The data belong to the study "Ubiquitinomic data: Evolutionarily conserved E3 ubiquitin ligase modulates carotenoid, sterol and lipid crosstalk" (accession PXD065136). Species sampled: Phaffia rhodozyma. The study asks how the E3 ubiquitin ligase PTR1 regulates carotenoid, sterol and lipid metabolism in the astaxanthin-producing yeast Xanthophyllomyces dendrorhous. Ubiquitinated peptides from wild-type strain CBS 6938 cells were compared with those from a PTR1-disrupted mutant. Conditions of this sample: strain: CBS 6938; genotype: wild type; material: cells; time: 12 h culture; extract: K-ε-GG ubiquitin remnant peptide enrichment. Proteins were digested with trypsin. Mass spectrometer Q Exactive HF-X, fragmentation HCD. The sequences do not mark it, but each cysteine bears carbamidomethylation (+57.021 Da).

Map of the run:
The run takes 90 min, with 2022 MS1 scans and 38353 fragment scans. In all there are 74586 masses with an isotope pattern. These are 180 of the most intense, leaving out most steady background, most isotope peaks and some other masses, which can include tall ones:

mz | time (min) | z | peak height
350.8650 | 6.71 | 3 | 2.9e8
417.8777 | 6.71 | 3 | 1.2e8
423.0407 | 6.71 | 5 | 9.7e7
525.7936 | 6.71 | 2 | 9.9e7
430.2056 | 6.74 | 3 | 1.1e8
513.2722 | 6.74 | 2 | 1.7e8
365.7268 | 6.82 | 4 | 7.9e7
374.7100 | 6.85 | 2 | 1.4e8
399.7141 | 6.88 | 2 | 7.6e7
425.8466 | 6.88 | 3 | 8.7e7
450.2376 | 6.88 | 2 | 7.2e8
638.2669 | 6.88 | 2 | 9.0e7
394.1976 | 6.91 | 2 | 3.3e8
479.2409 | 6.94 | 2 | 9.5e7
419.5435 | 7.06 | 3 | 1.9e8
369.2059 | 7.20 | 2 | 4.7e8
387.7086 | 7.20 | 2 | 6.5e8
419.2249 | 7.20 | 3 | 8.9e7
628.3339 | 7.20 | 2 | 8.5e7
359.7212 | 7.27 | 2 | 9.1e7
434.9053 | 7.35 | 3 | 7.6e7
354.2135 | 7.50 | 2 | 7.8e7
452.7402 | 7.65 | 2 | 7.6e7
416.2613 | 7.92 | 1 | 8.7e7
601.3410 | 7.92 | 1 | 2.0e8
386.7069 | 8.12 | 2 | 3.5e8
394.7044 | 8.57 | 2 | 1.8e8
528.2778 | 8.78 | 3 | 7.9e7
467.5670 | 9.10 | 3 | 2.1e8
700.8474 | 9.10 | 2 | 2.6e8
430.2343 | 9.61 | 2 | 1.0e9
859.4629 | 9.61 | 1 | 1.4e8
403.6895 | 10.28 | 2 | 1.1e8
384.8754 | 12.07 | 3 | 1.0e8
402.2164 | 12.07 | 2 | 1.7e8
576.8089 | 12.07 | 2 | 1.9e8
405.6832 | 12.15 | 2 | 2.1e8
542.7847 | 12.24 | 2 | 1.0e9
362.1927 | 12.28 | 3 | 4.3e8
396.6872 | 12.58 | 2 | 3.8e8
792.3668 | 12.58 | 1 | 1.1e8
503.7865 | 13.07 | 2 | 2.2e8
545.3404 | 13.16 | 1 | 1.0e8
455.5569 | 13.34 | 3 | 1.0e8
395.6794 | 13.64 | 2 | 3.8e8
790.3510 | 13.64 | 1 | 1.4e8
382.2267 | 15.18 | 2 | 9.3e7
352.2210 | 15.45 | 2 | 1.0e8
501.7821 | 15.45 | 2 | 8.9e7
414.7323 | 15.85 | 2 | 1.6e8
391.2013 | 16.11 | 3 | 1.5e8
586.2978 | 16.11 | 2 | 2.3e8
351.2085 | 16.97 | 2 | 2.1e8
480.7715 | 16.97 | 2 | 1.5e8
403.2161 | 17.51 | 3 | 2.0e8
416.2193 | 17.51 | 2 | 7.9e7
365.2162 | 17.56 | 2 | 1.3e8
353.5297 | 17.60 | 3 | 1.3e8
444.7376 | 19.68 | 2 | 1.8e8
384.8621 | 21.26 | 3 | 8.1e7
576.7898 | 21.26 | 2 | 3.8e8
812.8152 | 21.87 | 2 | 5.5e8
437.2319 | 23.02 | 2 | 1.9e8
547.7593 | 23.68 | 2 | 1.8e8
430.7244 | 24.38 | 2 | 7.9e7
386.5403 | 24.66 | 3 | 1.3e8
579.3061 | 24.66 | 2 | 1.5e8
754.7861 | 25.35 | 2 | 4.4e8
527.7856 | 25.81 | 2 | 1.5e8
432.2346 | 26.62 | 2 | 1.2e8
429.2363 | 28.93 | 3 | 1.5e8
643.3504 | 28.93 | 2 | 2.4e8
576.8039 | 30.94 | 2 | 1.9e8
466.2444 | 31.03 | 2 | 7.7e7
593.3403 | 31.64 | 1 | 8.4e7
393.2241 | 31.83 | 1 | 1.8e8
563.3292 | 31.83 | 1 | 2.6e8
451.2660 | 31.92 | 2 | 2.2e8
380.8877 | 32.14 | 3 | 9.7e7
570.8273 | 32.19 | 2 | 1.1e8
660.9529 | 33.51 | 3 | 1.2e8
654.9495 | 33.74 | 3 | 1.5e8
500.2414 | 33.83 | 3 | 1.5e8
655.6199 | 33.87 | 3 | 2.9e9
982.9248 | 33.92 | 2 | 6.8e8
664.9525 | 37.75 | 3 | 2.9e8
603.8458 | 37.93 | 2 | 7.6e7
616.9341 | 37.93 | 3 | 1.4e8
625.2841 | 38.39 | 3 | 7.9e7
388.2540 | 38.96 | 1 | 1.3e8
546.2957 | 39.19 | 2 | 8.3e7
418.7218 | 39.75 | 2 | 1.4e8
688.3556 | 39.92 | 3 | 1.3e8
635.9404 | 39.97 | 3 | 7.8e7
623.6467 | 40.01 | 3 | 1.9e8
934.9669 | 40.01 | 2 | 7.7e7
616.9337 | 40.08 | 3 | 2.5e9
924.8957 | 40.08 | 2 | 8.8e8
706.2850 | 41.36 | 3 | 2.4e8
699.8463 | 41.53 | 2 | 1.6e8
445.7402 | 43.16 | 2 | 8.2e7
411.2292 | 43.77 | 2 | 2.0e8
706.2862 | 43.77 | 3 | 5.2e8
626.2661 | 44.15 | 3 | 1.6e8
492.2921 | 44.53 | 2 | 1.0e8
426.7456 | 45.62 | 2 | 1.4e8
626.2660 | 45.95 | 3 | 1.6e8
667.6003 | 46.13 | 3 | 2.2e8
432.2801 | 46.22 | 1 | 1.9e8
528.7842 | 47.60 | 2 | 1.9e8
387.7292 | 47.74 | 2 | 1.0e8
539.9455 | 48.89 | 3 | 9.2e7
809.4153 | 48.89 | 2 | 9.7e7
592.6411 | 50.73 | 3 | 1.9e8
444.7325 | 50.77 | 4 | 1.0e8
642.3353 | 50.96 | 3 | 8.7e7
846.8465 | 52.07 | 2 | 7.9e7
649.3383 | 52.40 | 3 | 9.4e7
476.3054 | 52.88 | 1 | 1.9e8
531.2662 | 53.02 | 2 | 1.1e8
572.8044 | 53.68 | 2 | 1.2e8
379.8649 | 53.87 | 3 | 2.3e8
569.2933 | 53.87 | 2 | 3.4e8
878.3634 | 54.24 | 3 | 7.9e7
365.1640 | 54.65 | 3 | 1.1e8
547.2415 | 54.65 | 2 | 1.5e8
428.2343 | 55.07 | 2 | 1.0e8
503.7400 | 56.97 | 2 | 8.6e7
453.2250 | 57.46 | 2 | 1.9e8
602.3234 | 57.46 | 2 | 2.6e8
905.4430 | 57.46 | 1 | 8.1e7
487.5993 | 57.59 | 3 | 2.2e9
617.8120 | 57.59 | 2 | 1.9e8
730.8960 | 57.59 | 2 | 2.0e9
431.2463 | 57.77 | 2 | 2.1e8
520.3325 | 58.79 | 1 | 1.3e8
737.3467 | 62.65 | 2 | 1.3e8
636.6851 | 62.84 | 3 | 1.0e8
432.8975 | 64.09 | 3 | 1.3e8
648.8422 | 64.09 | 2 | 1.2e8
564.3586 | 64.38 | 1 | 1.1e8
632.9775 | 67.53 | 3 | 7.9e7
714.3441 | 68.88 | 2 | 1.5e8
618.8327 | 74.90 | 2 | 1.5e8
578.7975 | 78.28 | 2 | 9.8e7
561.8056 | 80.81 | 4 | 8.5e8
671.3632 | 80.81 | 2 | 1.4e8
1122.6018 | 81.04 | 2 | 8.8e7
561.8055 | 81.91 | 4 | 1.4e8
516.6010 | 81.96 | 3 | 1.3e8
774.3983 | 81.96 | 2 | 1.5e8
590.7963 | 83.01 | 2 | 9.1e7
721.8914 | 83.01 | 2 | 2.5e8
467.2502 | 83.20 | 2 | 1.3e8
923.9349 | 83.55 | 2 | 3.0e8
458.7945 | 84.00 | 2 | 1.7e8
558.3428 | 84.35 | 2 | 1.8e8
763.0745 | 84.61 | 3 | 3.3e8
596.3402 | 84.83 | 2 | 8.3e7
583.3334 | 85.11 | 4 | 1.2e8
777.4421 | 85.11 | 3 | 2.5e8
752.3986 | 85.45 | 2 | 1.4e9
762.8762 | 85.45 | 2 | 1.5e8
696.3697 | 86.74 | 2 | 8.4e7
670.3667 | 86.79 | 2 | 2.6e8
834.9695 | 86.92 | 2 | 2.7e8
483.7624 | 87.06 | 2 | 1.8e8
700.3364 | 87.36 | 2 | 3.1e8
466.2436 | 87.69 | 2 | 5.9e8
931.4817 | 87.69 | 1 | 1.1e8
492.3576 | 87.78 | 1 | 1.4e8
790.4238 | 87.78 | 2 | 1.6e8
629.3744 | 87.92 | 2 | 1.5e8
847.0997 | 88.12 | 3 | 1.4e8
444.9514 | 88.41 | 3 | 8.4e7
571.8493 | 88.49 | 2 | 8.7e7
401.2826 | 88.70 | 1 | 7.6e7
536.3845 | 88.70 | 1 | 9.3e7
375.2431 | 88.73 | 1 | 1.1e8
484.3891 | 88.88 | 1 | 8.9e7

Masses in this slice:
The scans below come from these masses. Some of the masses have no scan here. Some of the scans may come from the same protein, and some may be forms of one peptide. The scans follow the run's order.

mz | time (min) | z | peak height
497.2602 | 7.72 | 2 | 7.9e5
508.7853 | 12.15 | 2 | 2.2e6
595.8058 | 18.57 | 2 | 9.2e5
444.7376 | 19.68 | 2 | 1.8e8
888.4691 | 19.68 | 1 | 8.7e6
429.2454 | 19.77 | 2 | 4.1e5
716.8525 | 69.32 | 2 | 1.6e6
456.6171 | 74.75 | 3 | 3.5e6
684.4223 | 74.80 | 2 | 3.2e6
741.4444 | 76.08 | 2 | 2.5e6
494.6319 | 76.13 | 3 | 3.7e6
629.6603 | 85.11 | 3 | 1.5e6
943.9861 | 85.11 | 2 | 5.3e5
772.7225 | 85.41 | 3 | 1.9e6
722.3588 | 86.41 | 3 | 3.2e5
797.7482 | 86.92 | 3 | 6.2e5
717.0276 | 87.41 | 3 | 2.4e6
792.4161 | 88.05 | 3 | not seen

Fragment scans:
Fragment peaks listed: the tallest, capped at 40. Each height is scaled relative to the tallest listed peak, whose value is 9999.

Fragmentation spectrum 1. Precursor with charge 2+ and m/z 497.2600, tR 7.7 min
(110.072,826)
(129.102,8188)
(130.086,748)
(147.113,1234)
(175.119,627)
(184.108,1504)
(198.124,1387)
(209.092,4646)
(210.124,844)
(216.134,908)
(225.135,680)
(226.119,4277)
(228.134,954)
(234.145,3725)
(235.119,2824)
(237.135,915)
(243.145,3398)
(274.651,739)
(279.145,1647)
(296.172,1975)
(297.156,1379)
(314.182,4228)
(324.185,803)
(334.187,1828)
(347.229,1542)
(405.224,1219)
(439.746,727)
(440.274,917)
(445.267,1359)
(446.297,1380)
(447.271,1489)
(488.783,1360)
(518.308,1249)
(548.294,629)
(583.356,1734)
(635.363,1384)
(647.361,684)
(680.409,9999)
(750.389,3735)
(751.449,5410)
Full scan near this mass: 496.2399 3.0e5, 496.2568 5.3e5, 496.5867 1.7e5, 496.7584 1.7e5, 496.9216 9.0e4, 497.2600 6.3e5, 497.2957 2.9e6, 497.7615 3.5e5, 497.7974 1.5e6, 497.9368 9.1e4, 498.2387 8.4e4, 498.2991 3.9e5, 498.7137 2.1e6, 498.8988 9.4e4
Peak assignments: 175.12 is y1 | 635.36 is y4 | 750.39 is y5 | 439.75 is y6^2+ | 226.12 is b2-H2O | 216.13 is a2
Ranking: {"DKDAK[+114.0429]FR": "85%", "something else": "15%"}
Source protein: 40s ribosomal protein s13 (A0A0F7SIP2, Phaffia rhodozyma)
Probably mixed in: NKAPHVISK/2 at m/z 497.30, with 147.11 is y1 | 234.15 is y2 | 243.15 is b2 | 314.18 is b3 | 347.23 is y3 | 446.30 is y4 | 548.29 is b5 | 583.36 is y5 | 647.36 is b6 | 680.41 is y6 | 751.45 is y7

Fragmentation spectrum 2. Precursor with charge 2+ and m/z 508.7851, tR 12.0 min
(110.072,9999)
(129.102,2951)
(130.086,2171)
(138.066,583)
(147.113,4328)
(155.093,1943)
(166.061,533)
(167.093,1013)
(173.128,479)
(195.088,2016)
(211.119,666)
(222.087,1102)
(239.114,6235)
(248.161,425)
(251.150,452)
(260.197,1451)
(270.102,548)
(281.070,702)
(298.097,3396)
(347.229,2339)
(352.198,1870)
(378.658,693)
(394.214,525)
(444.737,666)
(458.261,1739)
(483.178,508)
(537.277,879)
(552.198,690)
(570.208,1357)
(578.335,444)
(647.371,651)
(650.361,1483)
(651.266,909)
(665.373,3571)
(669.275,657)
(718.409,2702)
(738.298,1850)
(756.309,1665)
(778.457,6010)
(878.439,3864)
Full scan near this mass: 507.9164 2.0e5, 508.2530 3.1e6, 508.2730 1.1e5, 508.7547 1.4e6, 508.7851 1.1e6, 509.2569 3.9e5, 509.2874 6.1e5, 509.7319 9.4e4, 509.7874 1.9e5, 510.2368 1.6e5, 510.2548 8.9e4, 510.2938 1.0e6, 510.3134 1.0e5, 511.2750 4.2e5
Peak assignments: 147.11 is y1 | 578.34 is y4 | 665.37 is y5 | 778.46 is y6 | 458.26 is y7^2+ | 239.11 is b2 | 352.20 is b3 | 129.10 is y1-H2O | 130.09 is y1-NH3 | 211.12 is a2 | 251.15 is int. HL | 110.07 is immonium H
Ranking: {"THLSQFRK": "99%"}
Source protein: 40s ribosomal protein s13 (A0A0F7SIP2, Phaffia rhodozyma)
Probably mixed in: HCANSVSLK/2 at m/z 508.25, with 260.20 is y2 | 298.10 is b2 | 347.23 is y3 | 483.18 is b4 | 570.21 is b5 | 647.37 is y6 | 669.28 is b6 | 718.41 is y7 | 756.31 is b7 | 878.44 is y8

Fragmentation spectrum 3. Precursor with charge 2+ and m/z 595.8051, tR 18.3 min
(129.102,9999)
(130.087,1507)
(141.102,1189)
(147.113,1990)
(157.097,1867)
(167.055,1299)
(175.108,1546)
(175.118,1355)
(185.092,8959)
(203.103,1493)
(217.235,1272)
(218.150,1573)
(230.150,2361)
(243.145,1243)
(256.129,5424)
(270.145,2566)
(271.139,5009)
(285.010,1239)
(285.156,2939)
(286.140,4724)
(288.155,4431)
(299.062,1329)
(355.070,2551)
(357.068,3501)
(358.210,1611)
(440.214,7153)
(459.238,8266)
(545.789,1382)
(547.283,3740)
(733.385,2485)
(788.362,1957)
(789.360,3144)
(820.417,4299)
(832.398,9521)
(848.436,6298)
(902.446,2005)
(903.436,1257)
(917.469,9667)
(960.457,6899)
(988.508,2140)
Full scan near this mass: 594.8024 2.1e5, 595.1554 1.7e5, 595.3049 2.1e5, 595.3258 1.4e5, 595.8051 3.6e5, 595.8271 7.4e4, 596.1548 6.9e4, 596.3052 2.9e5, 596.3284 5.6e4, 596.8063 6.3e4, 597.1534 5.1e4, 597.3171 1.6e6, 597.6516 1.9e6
Peak assignments: 175.12 is y1 | 547.28 is y5 | 733.39 is y7 | 820.42 is y8 | 917.47 is y9 | 459.24 is y9^2+ | 988.51 is y10 | 203.10 is b2 | 185.09 is b2-H2O | 256.13 is b3-H2O | 440.21 is b5-H2O | 175.11 is a2 | 270.15 is int. TAP | 286.14 is int. STP
Ranking: {"TTAPSSVSSTPR": "99%"}
Source protein: Hap4 transcription factor, heteromerisation domain (A0A0F7SE77, Phaffia rhodozyma)

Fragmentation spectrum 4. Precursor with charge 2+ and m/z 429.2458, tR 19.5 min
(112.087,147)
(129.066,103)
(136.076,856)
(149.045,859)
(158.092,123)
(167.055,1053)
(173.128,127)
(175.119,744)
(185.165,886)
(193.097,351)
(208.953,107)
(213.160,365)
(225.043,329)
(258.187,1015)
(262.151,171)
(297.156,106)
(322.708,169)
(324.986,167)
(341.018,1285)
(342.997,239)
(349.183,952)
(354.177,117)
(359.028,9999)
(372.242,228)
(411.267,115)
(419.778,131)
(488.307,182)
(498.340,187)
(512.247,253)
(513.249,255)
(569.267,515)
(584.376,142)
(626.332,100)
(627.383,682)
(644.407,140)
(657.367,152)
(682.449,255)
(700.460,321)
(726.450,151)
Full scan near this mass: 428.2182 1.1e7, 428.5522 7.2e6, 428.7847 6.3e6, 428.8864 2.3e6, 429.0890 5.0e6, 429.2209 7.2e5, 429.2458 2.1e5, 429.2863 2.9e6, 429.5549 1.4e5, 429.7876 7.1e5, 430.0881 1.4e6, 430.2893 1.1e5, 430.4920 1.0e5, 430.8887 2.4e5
Peak assignments: 175.12 is y1 | 262.15 is y2 | 657.37 is y6 | 158.09 is y1-NH3 | 173.13 is a2 | 112.09 is immonium R-NH3
Ranking: {"TVLANPSR": "50%", "something else": "50%"}
Source protein: Patatin-like phospholipase domain-containing protein (A0A0F7SNR2, Phaffia rhodozyma), if the peptide is right

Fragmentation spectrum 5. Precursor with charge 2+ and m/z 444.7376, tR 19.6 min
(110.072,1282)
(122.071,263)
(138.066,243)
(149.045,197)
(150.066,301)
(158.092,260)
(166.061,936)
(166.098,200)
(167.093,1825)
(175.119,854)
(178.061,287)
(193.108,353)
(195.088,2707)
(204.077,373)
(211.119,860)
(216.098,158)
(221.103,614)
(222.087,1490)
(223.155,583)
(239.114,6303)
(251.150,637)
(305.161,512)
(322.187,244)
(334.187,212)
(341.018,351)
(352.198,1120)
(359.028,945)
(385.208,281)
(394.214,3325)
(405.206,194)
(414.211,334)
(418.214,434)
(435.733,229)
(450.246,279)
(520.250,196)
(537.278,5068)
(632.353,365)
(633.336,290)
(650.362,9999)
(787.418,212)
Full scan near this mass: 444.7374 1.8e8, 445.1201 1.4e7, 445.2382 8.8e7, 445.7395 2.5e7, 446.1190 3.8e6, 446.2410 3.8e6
Against scan 2, the neutral mass is about 128.10 Da lighter. Shared peaks include scan 2's b2 and b3. Moved by the same mass, divided by the ion's charge: that scan's y4 to 450.25 (y3 here), y5 to 537.28 (y4 here), y6 to 650.36 (y5 here), y7^2+ to 394.21 (y6^2+ here).
Peak assignments: 175.12 is y1 | 322.19 is y2 | 450.25 is y3 | 537.28 is y4 | 650.36 is y5 | 787.42 is y6 | 394.21 is y6^2+ | 239.11 is b2 | 352.20 is b3 | 158.09 is y1-NH3 | 305.16 is y2-NH3 | 520.25 is y4-NH3 | 632.35 is y5-H2O | 633.34 is y5-NH3 | 385.21 is y6-H2O^2+ | 221.10 is b2-H2O | 334.19 is b3-H2O | 211.12 is a2 | 435.73 is prec-H2O^2+ | 216.10 is int. SQ | 223.16 is int. HL-CO | 251.15 is int. HL | 110.07 is immonium H
Ranking: {"THLSQFR": "99%"}
Source protein: 40s ribosomal protein s13 (A0A0F7SIP2, Phaffia rhodozyma)

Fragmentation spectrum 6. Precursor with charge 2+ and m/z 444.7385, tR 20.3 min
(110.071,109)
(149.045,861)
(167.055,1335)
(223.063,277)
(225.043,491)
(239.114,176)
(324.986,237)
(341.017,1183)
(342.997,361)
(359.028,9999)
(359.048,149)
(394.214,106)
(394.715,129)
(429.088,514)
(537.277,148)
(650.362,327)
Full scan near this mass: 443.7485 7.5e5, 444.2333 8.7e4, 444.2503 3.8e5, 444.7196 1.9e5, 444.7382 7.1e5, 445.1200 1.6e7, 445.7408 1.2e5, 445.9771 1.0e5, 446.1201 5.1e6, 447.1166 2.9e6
Same precursor as scan 5. The peaks in common include scan 5's b2, y4, y5 and y6^2+.
Peak assignments: 537.28 is y4 | 650.36 is y5 | 394.21 is y6^2+ | 239.11 is b2 | 110.07 is immonium H
Ranking: {"THLSQFR": "90%"}
Source protein: 40s ribosomal protein s13 (A0A0F7SIP2, Phaffia rhodozyma)

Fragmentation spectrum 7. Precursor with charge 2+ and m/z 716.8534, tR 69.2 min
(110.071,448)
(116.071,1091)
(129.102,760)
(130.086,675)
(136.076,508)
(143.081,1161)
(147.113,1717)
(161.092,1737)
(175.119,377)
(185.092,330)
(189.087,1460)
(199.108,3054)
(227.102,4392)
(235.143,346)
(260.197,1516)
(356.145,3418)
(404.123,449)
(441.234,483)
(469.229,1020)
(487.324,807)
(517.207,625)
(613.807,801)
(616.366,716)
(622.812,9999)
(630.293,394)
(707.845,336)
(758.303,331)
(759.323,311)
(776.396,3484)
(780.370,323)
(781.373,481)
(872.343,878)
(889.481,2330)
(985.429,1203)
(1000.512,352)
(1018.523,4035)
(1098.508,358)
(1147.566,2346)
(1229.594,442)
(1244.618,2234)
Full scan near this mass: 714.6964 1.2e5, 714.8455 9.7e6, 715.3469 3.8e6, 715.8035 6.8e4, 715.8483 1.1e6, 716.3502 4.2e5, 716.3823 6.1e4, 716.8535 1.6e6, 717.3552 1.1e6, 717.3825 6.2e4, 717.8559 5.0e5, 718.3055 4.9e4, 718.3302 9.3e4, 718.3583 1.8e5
Peak assignments: 147.11 is y1 | 260.20 is y2 | 487.32 is y4 | 616.37 is y5 | 776.40 is y6 | 889.48 is y7 | 1018.52 is y8 | 1147.57 is y9 | 1244.62 is y10 | 622.81 is y10^2+ | 189.09 is b2 | 129.10 is y1-H2O | 130.09 is y1-NH3 | 1000.51 is y8-H2O | 613.81 is y10-H2O^2+ | 161.09 is a2 | 707.85 is prec-H2O^2+ | 199.11 is int. TP | 227.10 is int. PE | 356.15 is int. PEE | 404.12 is int. CEN | 469.23 is int. PEEI | 517.21 is int. ICEN | 758.30 is int. PEEICE
Ranking: {"STPEEICENIIK": "99%"}
Source protein: 40s ribosomal protein s13 (A0A0F7SIP2, Phaffia rhodozyma)

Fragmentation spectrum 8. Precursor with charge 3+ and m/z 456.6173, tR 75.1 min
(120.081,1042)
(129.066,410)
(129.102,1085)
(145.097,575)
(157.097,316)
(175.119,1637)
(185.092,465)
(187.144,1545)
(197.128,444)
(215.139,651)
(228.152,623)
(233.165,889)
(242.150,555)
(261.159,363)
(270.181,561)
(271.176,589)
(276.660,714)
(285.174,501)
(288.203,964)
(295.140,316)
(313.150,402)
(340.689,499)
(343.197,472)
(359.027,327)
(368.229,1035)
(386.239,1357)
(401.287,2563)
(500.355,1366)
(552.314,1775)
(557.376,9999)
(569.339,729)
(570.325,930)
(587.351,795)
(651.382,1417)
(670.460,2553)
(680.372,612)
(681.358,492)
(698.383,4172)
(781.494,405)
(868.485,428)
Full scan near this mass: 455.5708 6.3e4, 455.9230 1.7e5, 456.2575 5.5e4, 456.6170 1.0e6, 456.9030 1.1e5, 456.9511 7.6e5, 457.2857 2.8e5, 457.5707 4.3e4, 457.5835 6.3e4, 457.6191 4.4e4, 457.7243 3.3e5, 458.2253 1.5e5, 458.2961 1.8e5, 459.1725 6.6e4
Peak assignments: 175.12 is y1 | 288.20 is y2 | 401.29 is y3 | 500.36 is y4 | 557.38 is y5 | 670.46 is y6 | 386.24 is b4 | 242.15 is b5^2+ | 570.33 is b6 | 698.38 is b7 | 868.49 is b9 | 271.18 is y2-NH3 | 781.49 is y7-NH3 | 368.23 is b4-H2O | 552.31 is b6-H2O | 276.66 is b6-H2O^2+ | 680.37 is b7-H2O | 681.36 is b7-NH3 | 340.69 is b7-H2O^2+ | 129.10 is int. GV-CO | 157.10 is int. GV | 185.09 is int. SP | 270.18 is int. IGV | 295.14 is int. PSQ-H2O | 313.15 is int. PSQ
Ranking: {"KGLSPSQIGVILR": "99%"}
Source protein: 40s ribosomal protein s13 (A0A0F7SIP2, Phaffia rhodozyma)

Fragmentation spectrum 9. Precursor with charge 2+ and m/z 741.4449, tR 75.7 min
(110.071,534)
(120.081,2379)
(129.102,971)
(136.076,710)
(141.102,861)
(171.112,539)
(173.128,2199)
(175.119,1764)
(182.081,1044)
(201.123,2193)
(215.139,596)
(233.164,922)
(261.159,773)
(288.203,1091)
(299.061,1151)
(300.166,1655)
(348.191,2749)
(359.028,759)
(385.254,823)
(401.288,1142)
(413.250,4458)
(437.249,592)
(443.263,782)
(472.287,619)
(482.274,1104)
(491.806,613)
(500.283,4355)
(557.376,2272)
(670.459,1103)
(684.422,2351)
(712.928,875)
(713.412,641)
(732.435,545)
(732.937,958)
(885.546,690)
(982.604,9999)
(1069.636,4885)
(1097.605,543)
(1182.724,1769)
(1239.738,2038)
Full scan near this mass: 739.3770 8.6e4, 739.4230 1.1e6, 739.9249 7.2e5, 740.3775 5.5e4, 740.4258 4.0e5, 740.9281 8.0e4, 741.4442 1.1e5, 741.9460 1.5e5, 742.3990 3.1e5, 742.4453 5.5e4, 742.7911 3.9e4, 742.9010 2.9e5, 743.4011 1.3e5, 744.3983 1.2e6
Against scan 8, this peptide measures about 114.05 Da heavier. The peaks in common include scan 8's y1, y2, y3, y5 and y6. Moved by the same mass: that scan's b4 to 500.28.
Peak assignments: 175.12 is y1 | 288.20 is y2 | 401.29 is y3 | 557.38 is y5 | 670.46 is y6 | 885.55 is y8 | 982.60 is y9 | 491.81 is y9^2+ | 1069.64 is y10 | 1182.72 is y11 | 1239.74 is y12 | 300.17 is b2 | 413.25 is b3 | 500.28 is b4 | 482.27 is b4-H2O | 385.25 is a3 | 472.29 is a4 | 732.44 is prec-H2O^2+ | 732.94 is prec-NH3^2+ | 171.11 is int. GL | 173.13 is int. LS-CO | 201.12 is int. LS
Ranking: {"K[+114.0429]GLSPSQIGVILR": "99%"}
Source protein: 40s ribosomal protein s13 (A0A0F7SIP2, Phaffia rhodozyma)

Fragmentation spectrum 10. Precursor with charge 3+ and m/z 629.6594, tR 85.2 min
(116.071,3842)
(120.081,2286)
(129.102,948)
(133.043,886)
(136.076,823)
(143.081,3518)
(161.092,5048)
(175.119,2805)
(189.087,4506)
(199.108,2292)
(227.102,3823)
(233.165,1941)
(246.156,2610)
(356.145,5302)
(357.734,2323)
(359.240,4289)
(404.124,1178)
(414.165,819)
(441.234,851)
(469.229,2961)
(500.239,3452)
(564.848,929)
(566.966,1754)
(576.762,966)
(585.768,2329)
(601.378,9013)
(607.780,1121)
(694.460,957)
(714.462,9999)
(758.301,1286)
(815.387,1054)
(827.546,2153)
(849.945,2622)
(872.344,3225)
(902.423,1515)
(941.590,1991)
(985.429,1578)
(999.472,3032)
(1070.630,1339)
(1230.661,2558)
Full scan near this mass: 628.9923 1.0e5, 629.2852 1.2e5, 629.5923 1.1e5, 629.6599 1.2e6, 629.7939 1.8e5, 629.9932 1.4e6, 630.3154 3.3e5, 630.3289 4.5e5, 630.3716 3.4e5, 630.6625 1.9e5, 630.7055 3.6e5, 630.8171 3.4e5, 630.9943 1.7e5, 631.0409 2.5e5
Compared with scan 7, this peptide measures about 454.26 Da heavier. Shared peaks include scan 7's b2. Shifted by that mass: that scan's y1 to 601.38 (y4 here), y2 to 714.46 (y5 here), y4 to 941.59 (y7 here), y5 to 1070.63 (y8 here), y6 to 1230.66 (y9 here).
Peak assignments: 175.12 is y1 | 246.16 is y2 | 359.24 is y3 | 601.38 is y4 | 714.46 is y5 | 357.73 is y5^2+ | 827.55 is y6 | 941.59 is y7 | 1070.63 is y8 | 1230.66 is y9 | 849.95 is y13^2+ | 566.97 is y13^3+ | 189.09 is b2 | 161.09 is a2 | 199.11 is int. TP | 227.10 is int. PE | 356.15 is int. PEE | 404.12 is int. CEN | 469.23 is int. PEEI | 758.30 is int. PEEICE | 133.04 is immonium C(cam)
Ranking: {"STPEEICENIIK[+114.0429]LAR": "99%"}
Source protein: 40s ribosomal protein s13 (A0A0F7SIP2, Phaffia rhodozyma)

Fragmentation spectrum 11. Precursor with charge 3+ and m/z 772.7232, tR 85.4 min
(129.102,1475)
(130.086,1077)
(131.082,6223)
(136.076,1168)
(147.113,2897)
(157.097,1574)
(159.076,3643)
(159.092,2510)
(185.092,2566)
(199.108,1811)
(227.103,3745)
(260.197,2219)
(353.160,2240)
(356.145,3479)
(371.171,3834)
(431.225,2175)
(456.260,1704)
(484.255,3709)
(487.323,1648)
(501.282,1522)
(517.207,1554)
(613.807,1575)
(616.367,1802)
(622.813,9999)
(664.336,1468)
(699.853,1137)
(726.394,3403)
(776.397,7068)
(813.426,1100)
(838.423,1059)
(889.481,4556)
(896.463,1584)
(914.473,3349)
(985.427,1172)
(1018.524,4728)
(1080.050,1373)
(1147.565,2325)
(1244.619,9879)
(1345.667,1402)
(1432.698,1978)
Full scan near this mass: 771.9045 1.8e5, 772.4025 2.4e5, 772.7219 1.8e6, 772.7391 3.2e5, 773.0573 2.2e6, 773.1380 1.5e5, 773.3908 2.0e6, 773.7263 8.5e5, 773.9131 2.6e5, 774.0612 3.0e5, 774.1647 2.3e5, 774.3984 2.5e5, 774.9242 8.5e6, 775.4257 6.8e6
Compared with scan 7, this peptide measures about 883.46 Da heavier. Shared peaks include scan 7's y4, y5, y6, y7, y8, y9, y10 and y10^2+.
Peak assignments: 147.11 is y1 | 260.20 is y2 | 487.32 is y4 | 616.37 is y5 | 776.40 is y6 | 889.48 is y7 | 1018.52 is y8 | 1147.57 is y9 | 1244.62 is y10 | 622.81 is y10^2+ | 1345.67 is y11 | 1432.70 is y12 | 159.08 is b2 | 129.10 is y1-H2O | 130.09 is y1-NH3 | 613.81 is y10-H2O^2+ | 664.34 is y11-H2O^2+ | 131.08 is a2 | 157.10 is int. PS-CO | 185.09 is int. PS | 199.11 is int. TP | 227.10 is int. PE | 353.16 is int. PSW-H2O | 356.15 is int. PEE | 371.17 is int. PSW | 431.23 is int. K[+114.0429]ST | 484.26 is int. PSWL | 517.21 is int. ICEN | 726.39 is int. PSWLK[+114.0429] | 813.43 is int. PSWLK[+114.0429]S | 159.09 is immonium W
Ranking: {"SAPSWLK[+114.0429]STPEEICENIIK": "99%"}
Source protein: 40s ribosomal protein s13 (A0A0F7SIP2, Phaffia rhodozyma)

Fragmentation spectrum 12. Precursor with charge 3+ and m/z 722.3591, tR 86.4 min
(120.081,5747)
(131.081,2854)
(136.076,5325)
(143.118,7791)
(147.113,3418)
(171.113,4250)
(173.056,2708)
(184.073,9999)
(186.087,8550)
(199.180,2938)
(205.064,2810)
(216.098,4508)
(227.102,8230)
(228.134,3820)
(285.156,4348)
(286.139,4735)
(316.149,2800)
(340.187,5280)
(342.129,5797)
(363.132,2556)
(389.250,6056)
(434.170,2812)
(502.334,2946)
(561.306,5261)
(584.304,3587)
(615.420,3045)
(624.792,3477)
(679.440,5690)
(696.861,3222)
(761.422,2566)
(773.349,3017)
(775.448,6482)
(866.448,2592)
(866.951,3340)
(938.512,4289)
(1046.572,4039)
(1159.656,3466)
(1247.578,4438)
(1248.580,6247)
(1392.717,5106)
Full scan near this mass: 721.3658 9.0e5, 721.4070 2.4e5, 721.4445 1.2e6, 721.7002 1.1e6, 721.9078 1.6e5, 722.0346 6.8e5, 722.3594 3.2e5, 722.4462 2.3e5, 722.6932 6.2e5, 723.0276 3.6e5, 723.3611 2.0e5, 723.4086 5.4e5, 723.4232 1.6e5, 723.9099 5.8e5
Peak assignments: 147.11 is y1 | 389.25 is y2 | 502.33 is y3 | 615.42 is y4 | 775.45 is y5 | 938.51 is y6 | 1392.72 is y10 | 696.86 is y10^2+ | 866.45 is y13^2+ | 216.10 is b3 | 363.13 is b4 | 434.17 is b5 | 773.35 is b8 | 131.08 is a2 | 340.19 is int. PEL | 342.13 is int. PED | 136.08 is immonium Y | 866.95 is y13^2+ M+1
Ranking: {"SAGM[+15.9949]APELPEDLYCLIK[+114.0429]K": "99%"}
Source protein: 40s ribosomal protein s13 (A0A0F7SIP2, Phaffia rhodozyma)

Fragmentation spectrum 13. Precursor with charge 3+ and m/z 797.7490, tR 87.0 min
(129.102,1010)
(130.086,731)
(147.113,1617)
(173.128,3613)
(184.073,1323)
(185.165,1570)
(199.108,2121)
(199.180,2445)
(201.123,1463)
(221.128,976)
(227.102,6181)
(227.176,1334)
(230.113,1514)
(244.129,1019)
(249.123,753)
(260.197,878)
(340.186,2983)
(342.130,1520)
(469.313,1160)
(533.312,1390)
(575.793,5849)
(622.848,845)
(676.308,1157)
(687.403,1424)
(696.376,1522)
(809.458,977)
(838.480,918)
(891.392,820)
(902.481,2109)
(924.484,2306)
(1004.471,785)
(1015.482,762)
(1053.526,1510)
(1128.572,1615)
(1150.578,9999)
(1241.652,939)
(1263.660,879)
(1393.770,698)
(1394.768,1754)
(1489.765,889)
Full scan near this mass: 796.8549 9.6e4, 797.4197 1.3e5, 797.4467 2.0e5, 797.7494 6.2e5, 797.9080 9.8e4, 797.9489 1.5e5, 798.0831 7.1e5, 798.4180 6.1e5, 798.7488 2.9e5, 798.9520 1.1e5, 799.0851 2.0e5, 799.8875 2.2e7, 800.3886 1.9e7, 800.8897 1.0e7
Peak assignments: 147.11 is y1 | 260.20 is y2 | 533.31 is y4 | 696.38 is y5 | 809.46 is y6 | 924.48 is y7 | 1053.53 is y8 | 1150.58 is y9 | 575.79 is y9^2+ | 1263.66 is y10 | 1489.77 is y12 | 227.18 is b2 | 469.31 is b3 | 902.48 is b8 | 1128.57 is b10 | 1241.65 is b11 | 129.10 is y1-H2O | 130.09 is y1-NH3 | 838.48 is b8-CH4SO | 199.18 is a2 | 199.11 is int. PE-CO | 227.10 is int. PE | 340.19 is int. PEL | 342.13 is int. PED
Ranking: {"ILK[+114.0429]SAGM[+15.9949]APELPEDLYCLIK": "99%"}
Source protein: 40s ribosomal protein s13 (A0A0F7SIP2, Phaffia rhodozyma)

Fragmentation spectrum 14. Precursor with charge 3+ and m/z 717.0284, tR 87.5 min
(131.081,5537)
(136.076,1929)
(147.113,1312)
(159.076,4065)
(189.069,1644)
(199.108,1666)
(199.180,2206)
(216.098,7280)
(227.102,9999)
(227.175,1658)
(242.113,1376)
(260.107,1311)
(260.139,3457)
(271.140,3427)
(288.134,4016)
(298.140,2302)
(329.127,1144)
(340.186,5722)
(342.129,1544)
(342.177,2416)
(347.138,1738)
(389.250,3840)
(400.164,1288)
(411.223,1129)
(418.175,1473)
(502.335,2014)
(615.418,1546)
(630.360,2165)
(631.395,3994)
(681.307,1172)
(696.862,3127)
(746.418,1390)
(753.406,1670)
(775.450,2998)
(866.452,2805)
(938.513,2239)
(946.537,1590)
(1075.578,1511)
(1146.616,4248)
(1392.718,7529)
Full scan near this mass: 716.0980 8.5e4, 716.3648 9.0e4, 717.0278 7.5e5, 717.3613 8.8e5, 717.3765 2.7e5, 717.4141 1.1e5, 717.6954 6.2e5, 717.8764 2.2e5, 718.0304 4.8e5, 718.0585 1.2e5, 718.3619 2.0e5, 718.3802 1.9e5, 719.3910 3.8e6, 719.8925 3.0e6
Compared with scan 12, the neutral mass is about 15.99 Da lighter. Recurring here: scan 12's y2, y3, y4, y5, y6, y10, y10^2+ and y13^2+. Moved by the same mass: scan 12's b4 to 347.14, b5 to 418.18.
Peak assignments: 147.11 is y1 | 389.25 is y2 | 502.34 is y3 | 615.42 is y4 | 775.45 is y5 | 938.51 is y6 | 1392.72 is y10 | 696.86 is y10^2+ | 753.41 is y11^2+ | 866.45 is y13^2+ | 159.08 is b2 | 216.10 is b3 | 347.14 is b4 | 418.18 is b5 | 329.13 is b4-H2O | 400.16 is b5-H2O | 131.08 is a2 | 189.07 is int. GM | 199.11 is int. PE-CO | 199.18 is int. LI-CO | 227.10 is int. PE | 227.18 is int. LI | 260.11 is int. AGM | 298.14 is int. APE | 340.19 is int. PEL | 342.13 is int. PED | 411.22 is int. APEL | 681.31 is int. PELPED | 136.08 is immonium Y
Ranking: {"SAGMAPELPEDLYCLIK[+114.0429]K": "99%"}
Source protein: 40s ribosomal protein s13 (A0A0F7SIP2, Phaffia rhodozyma)

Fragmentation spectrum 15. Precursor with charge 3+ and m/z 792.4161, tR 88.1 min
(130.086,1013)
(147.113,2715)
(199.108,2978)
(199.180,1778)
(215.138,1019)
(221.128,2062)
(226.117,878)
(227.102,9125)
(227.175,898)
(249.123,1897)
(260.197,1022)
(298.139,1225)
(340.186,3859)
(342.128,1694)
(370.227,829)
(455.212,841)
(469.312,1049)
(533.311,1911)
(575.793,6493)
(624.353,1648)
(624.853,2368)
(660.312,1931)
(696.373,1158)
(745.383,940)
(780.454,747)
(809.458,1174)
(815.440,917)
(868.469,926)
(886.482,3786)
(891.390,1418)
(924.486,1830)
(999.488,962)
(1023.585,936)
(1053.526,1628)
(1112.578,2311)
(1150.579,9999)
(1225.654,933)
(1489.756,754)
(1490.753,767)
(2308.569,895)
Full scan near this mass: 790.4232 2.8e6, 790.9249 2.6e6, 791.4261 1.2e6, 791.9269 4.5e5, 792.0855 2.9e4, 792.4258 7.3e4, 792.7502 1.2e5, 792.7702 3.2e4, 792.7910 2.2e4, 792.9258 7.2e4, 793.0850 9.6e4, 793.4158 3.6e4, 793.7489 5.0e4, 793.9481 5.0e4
Against scan 13, the neutral mass is about 16.00 Da lighter. Shared peaks include that scan's y4, y5, y6, y7, y8, y9, y9^2+ and y12. Moved by the same mass: that scan's b8 to 886.48, b10 to 1112.58, b11 to 1225.65.
Peak assignments: 147.11 is y1 | 260.20 is y2 | 533.31 is y4 | 696.37 is y5 | 809.46 is y6 | 924.49 is y7 | 1053.53 is y8 | 1150.58 is y9 | 575.79 is y9^2+ | 1489.76 is y12 | 745.38 is y12^2+ | 227.18 is b2 | 469.31 is b3 | 815.44 is b7 | 886.48 is b8 | 1112.58 is b10 | 1225.65 is b11 | 130.09 is y1-NH3 | 868.47 is b8-H2O | 199.18 is a2 | 199.11 is int. PE-CO | 227.10 is int. PE | 298.14 is int. APE | 340.19 is int. PEL | 342.13 is int. PED | 455.21 is int. LPED | 1490.75 is y12 M+1
Ranking: {"ILK[+114.0429]SAGMAPELPEDLYCLIK": "99%"}
Source protein: 40s ribosomal protein s13 (A0A0F7SIP2, Phaffia rhodozyma)

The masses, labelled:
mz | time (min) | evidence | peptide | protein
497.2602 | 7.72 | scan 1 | DKDAK[+114.0429]FR | 40s ribosomal protein s13 (A0A0F7SIP2)
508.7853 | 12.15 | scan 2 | THLSQFRK | 40s ribosomal protein s13 (A0A0F7SIP2)
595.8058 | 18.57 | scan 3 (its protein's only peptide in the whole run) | TTAPSSVSSTPR | Hap4 transcription factor, heteromerisation domain (A0A0F7SE77) (rests on one peptide)
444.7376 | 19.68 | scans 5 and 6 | THLSQFR | 40s ribosomal protein s13 (A0A0F7SIP2)
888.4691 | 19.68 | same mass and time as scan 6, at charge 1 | THLSQFR | 40s ribosomal protein s13 (A0A0F7SIP2)
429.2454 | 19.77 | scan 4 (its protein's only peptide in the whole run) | TVLANPSR (only a guess) | Patatin-like phospholipase domain-containing protein (A0A0F7SNR2), if the peptide is right (rests on one peptide)
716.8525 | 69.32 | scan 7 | STPEEICENIIK | 40s ribosomal protein s13 (A0A0F7SIP2)
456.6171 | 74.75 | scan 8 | KGLSPSQIGVILR | 40s ribosomal protein s13 (A0A0F7SIP2)
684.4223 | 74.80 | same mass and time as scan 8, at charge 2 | KGLSPSQIGVILR | 40s ribosomal protein s13 (A0A0F7SIP2)
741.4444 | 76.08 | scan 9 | K[+114.0429]GLSPSQIGVILR | 40s ribosomal protein s13 (A0A0F7SIP2)
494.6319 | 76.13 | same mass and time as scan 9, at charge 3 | K[+114.0429]GLSPSQIGVILR | 40s ribosomal protein s13 (A0A0F7SIP2)
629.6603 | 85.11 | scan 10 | STPEEICENIIK[+114.0429]LAR | 40s ribosomal protein s13 (A0A0F7SIP2)
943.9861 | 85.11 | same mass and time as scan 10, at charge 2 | STPEEICENIIK[+114.0429]LAR | 40s ribosomal protein s13 (A0A0F7SIP2)
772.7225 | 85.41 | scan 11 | SAPSWLK[+114.0429]STPEEICENIIK | 40s ribosomal protein s13 (A0A0F7SIP2)
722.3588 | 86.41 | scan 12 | SAGM[+15.9949]APELPEDLYCLIK[+114.0429]K | 40s ribosomal protein s13 (A0A0F7SIP2)
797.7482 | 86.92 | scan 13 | ILK[+114.0429]SAGM[+15.9949]APELPEDLYCLIK | 40s ribosomal protein s13 (A0A0F7SIP2)
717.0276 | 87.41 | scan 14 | SAGMAPELPEDLYCLIK[+114.0429]K | 40s ribosomal protein s13 (A0A0F7SIP2)
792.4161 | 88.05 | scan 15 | ILK[+114.0429]SAGMAPELPEDLYCLIK | 40s ribosomal protein s13 (A0A0F7SIP2)

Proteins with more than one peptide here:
- Scans 1, 2, 5, 6, 7, 8, 9, 10, 11, 12, 13, 14 and 15: 9 peptides of 40s ribosomal protein s13 (A0A0F7SIP2, Phaffia rhodozyma). These scans cover residues 21-55, 74-94 and 100-114 of its 151 residues.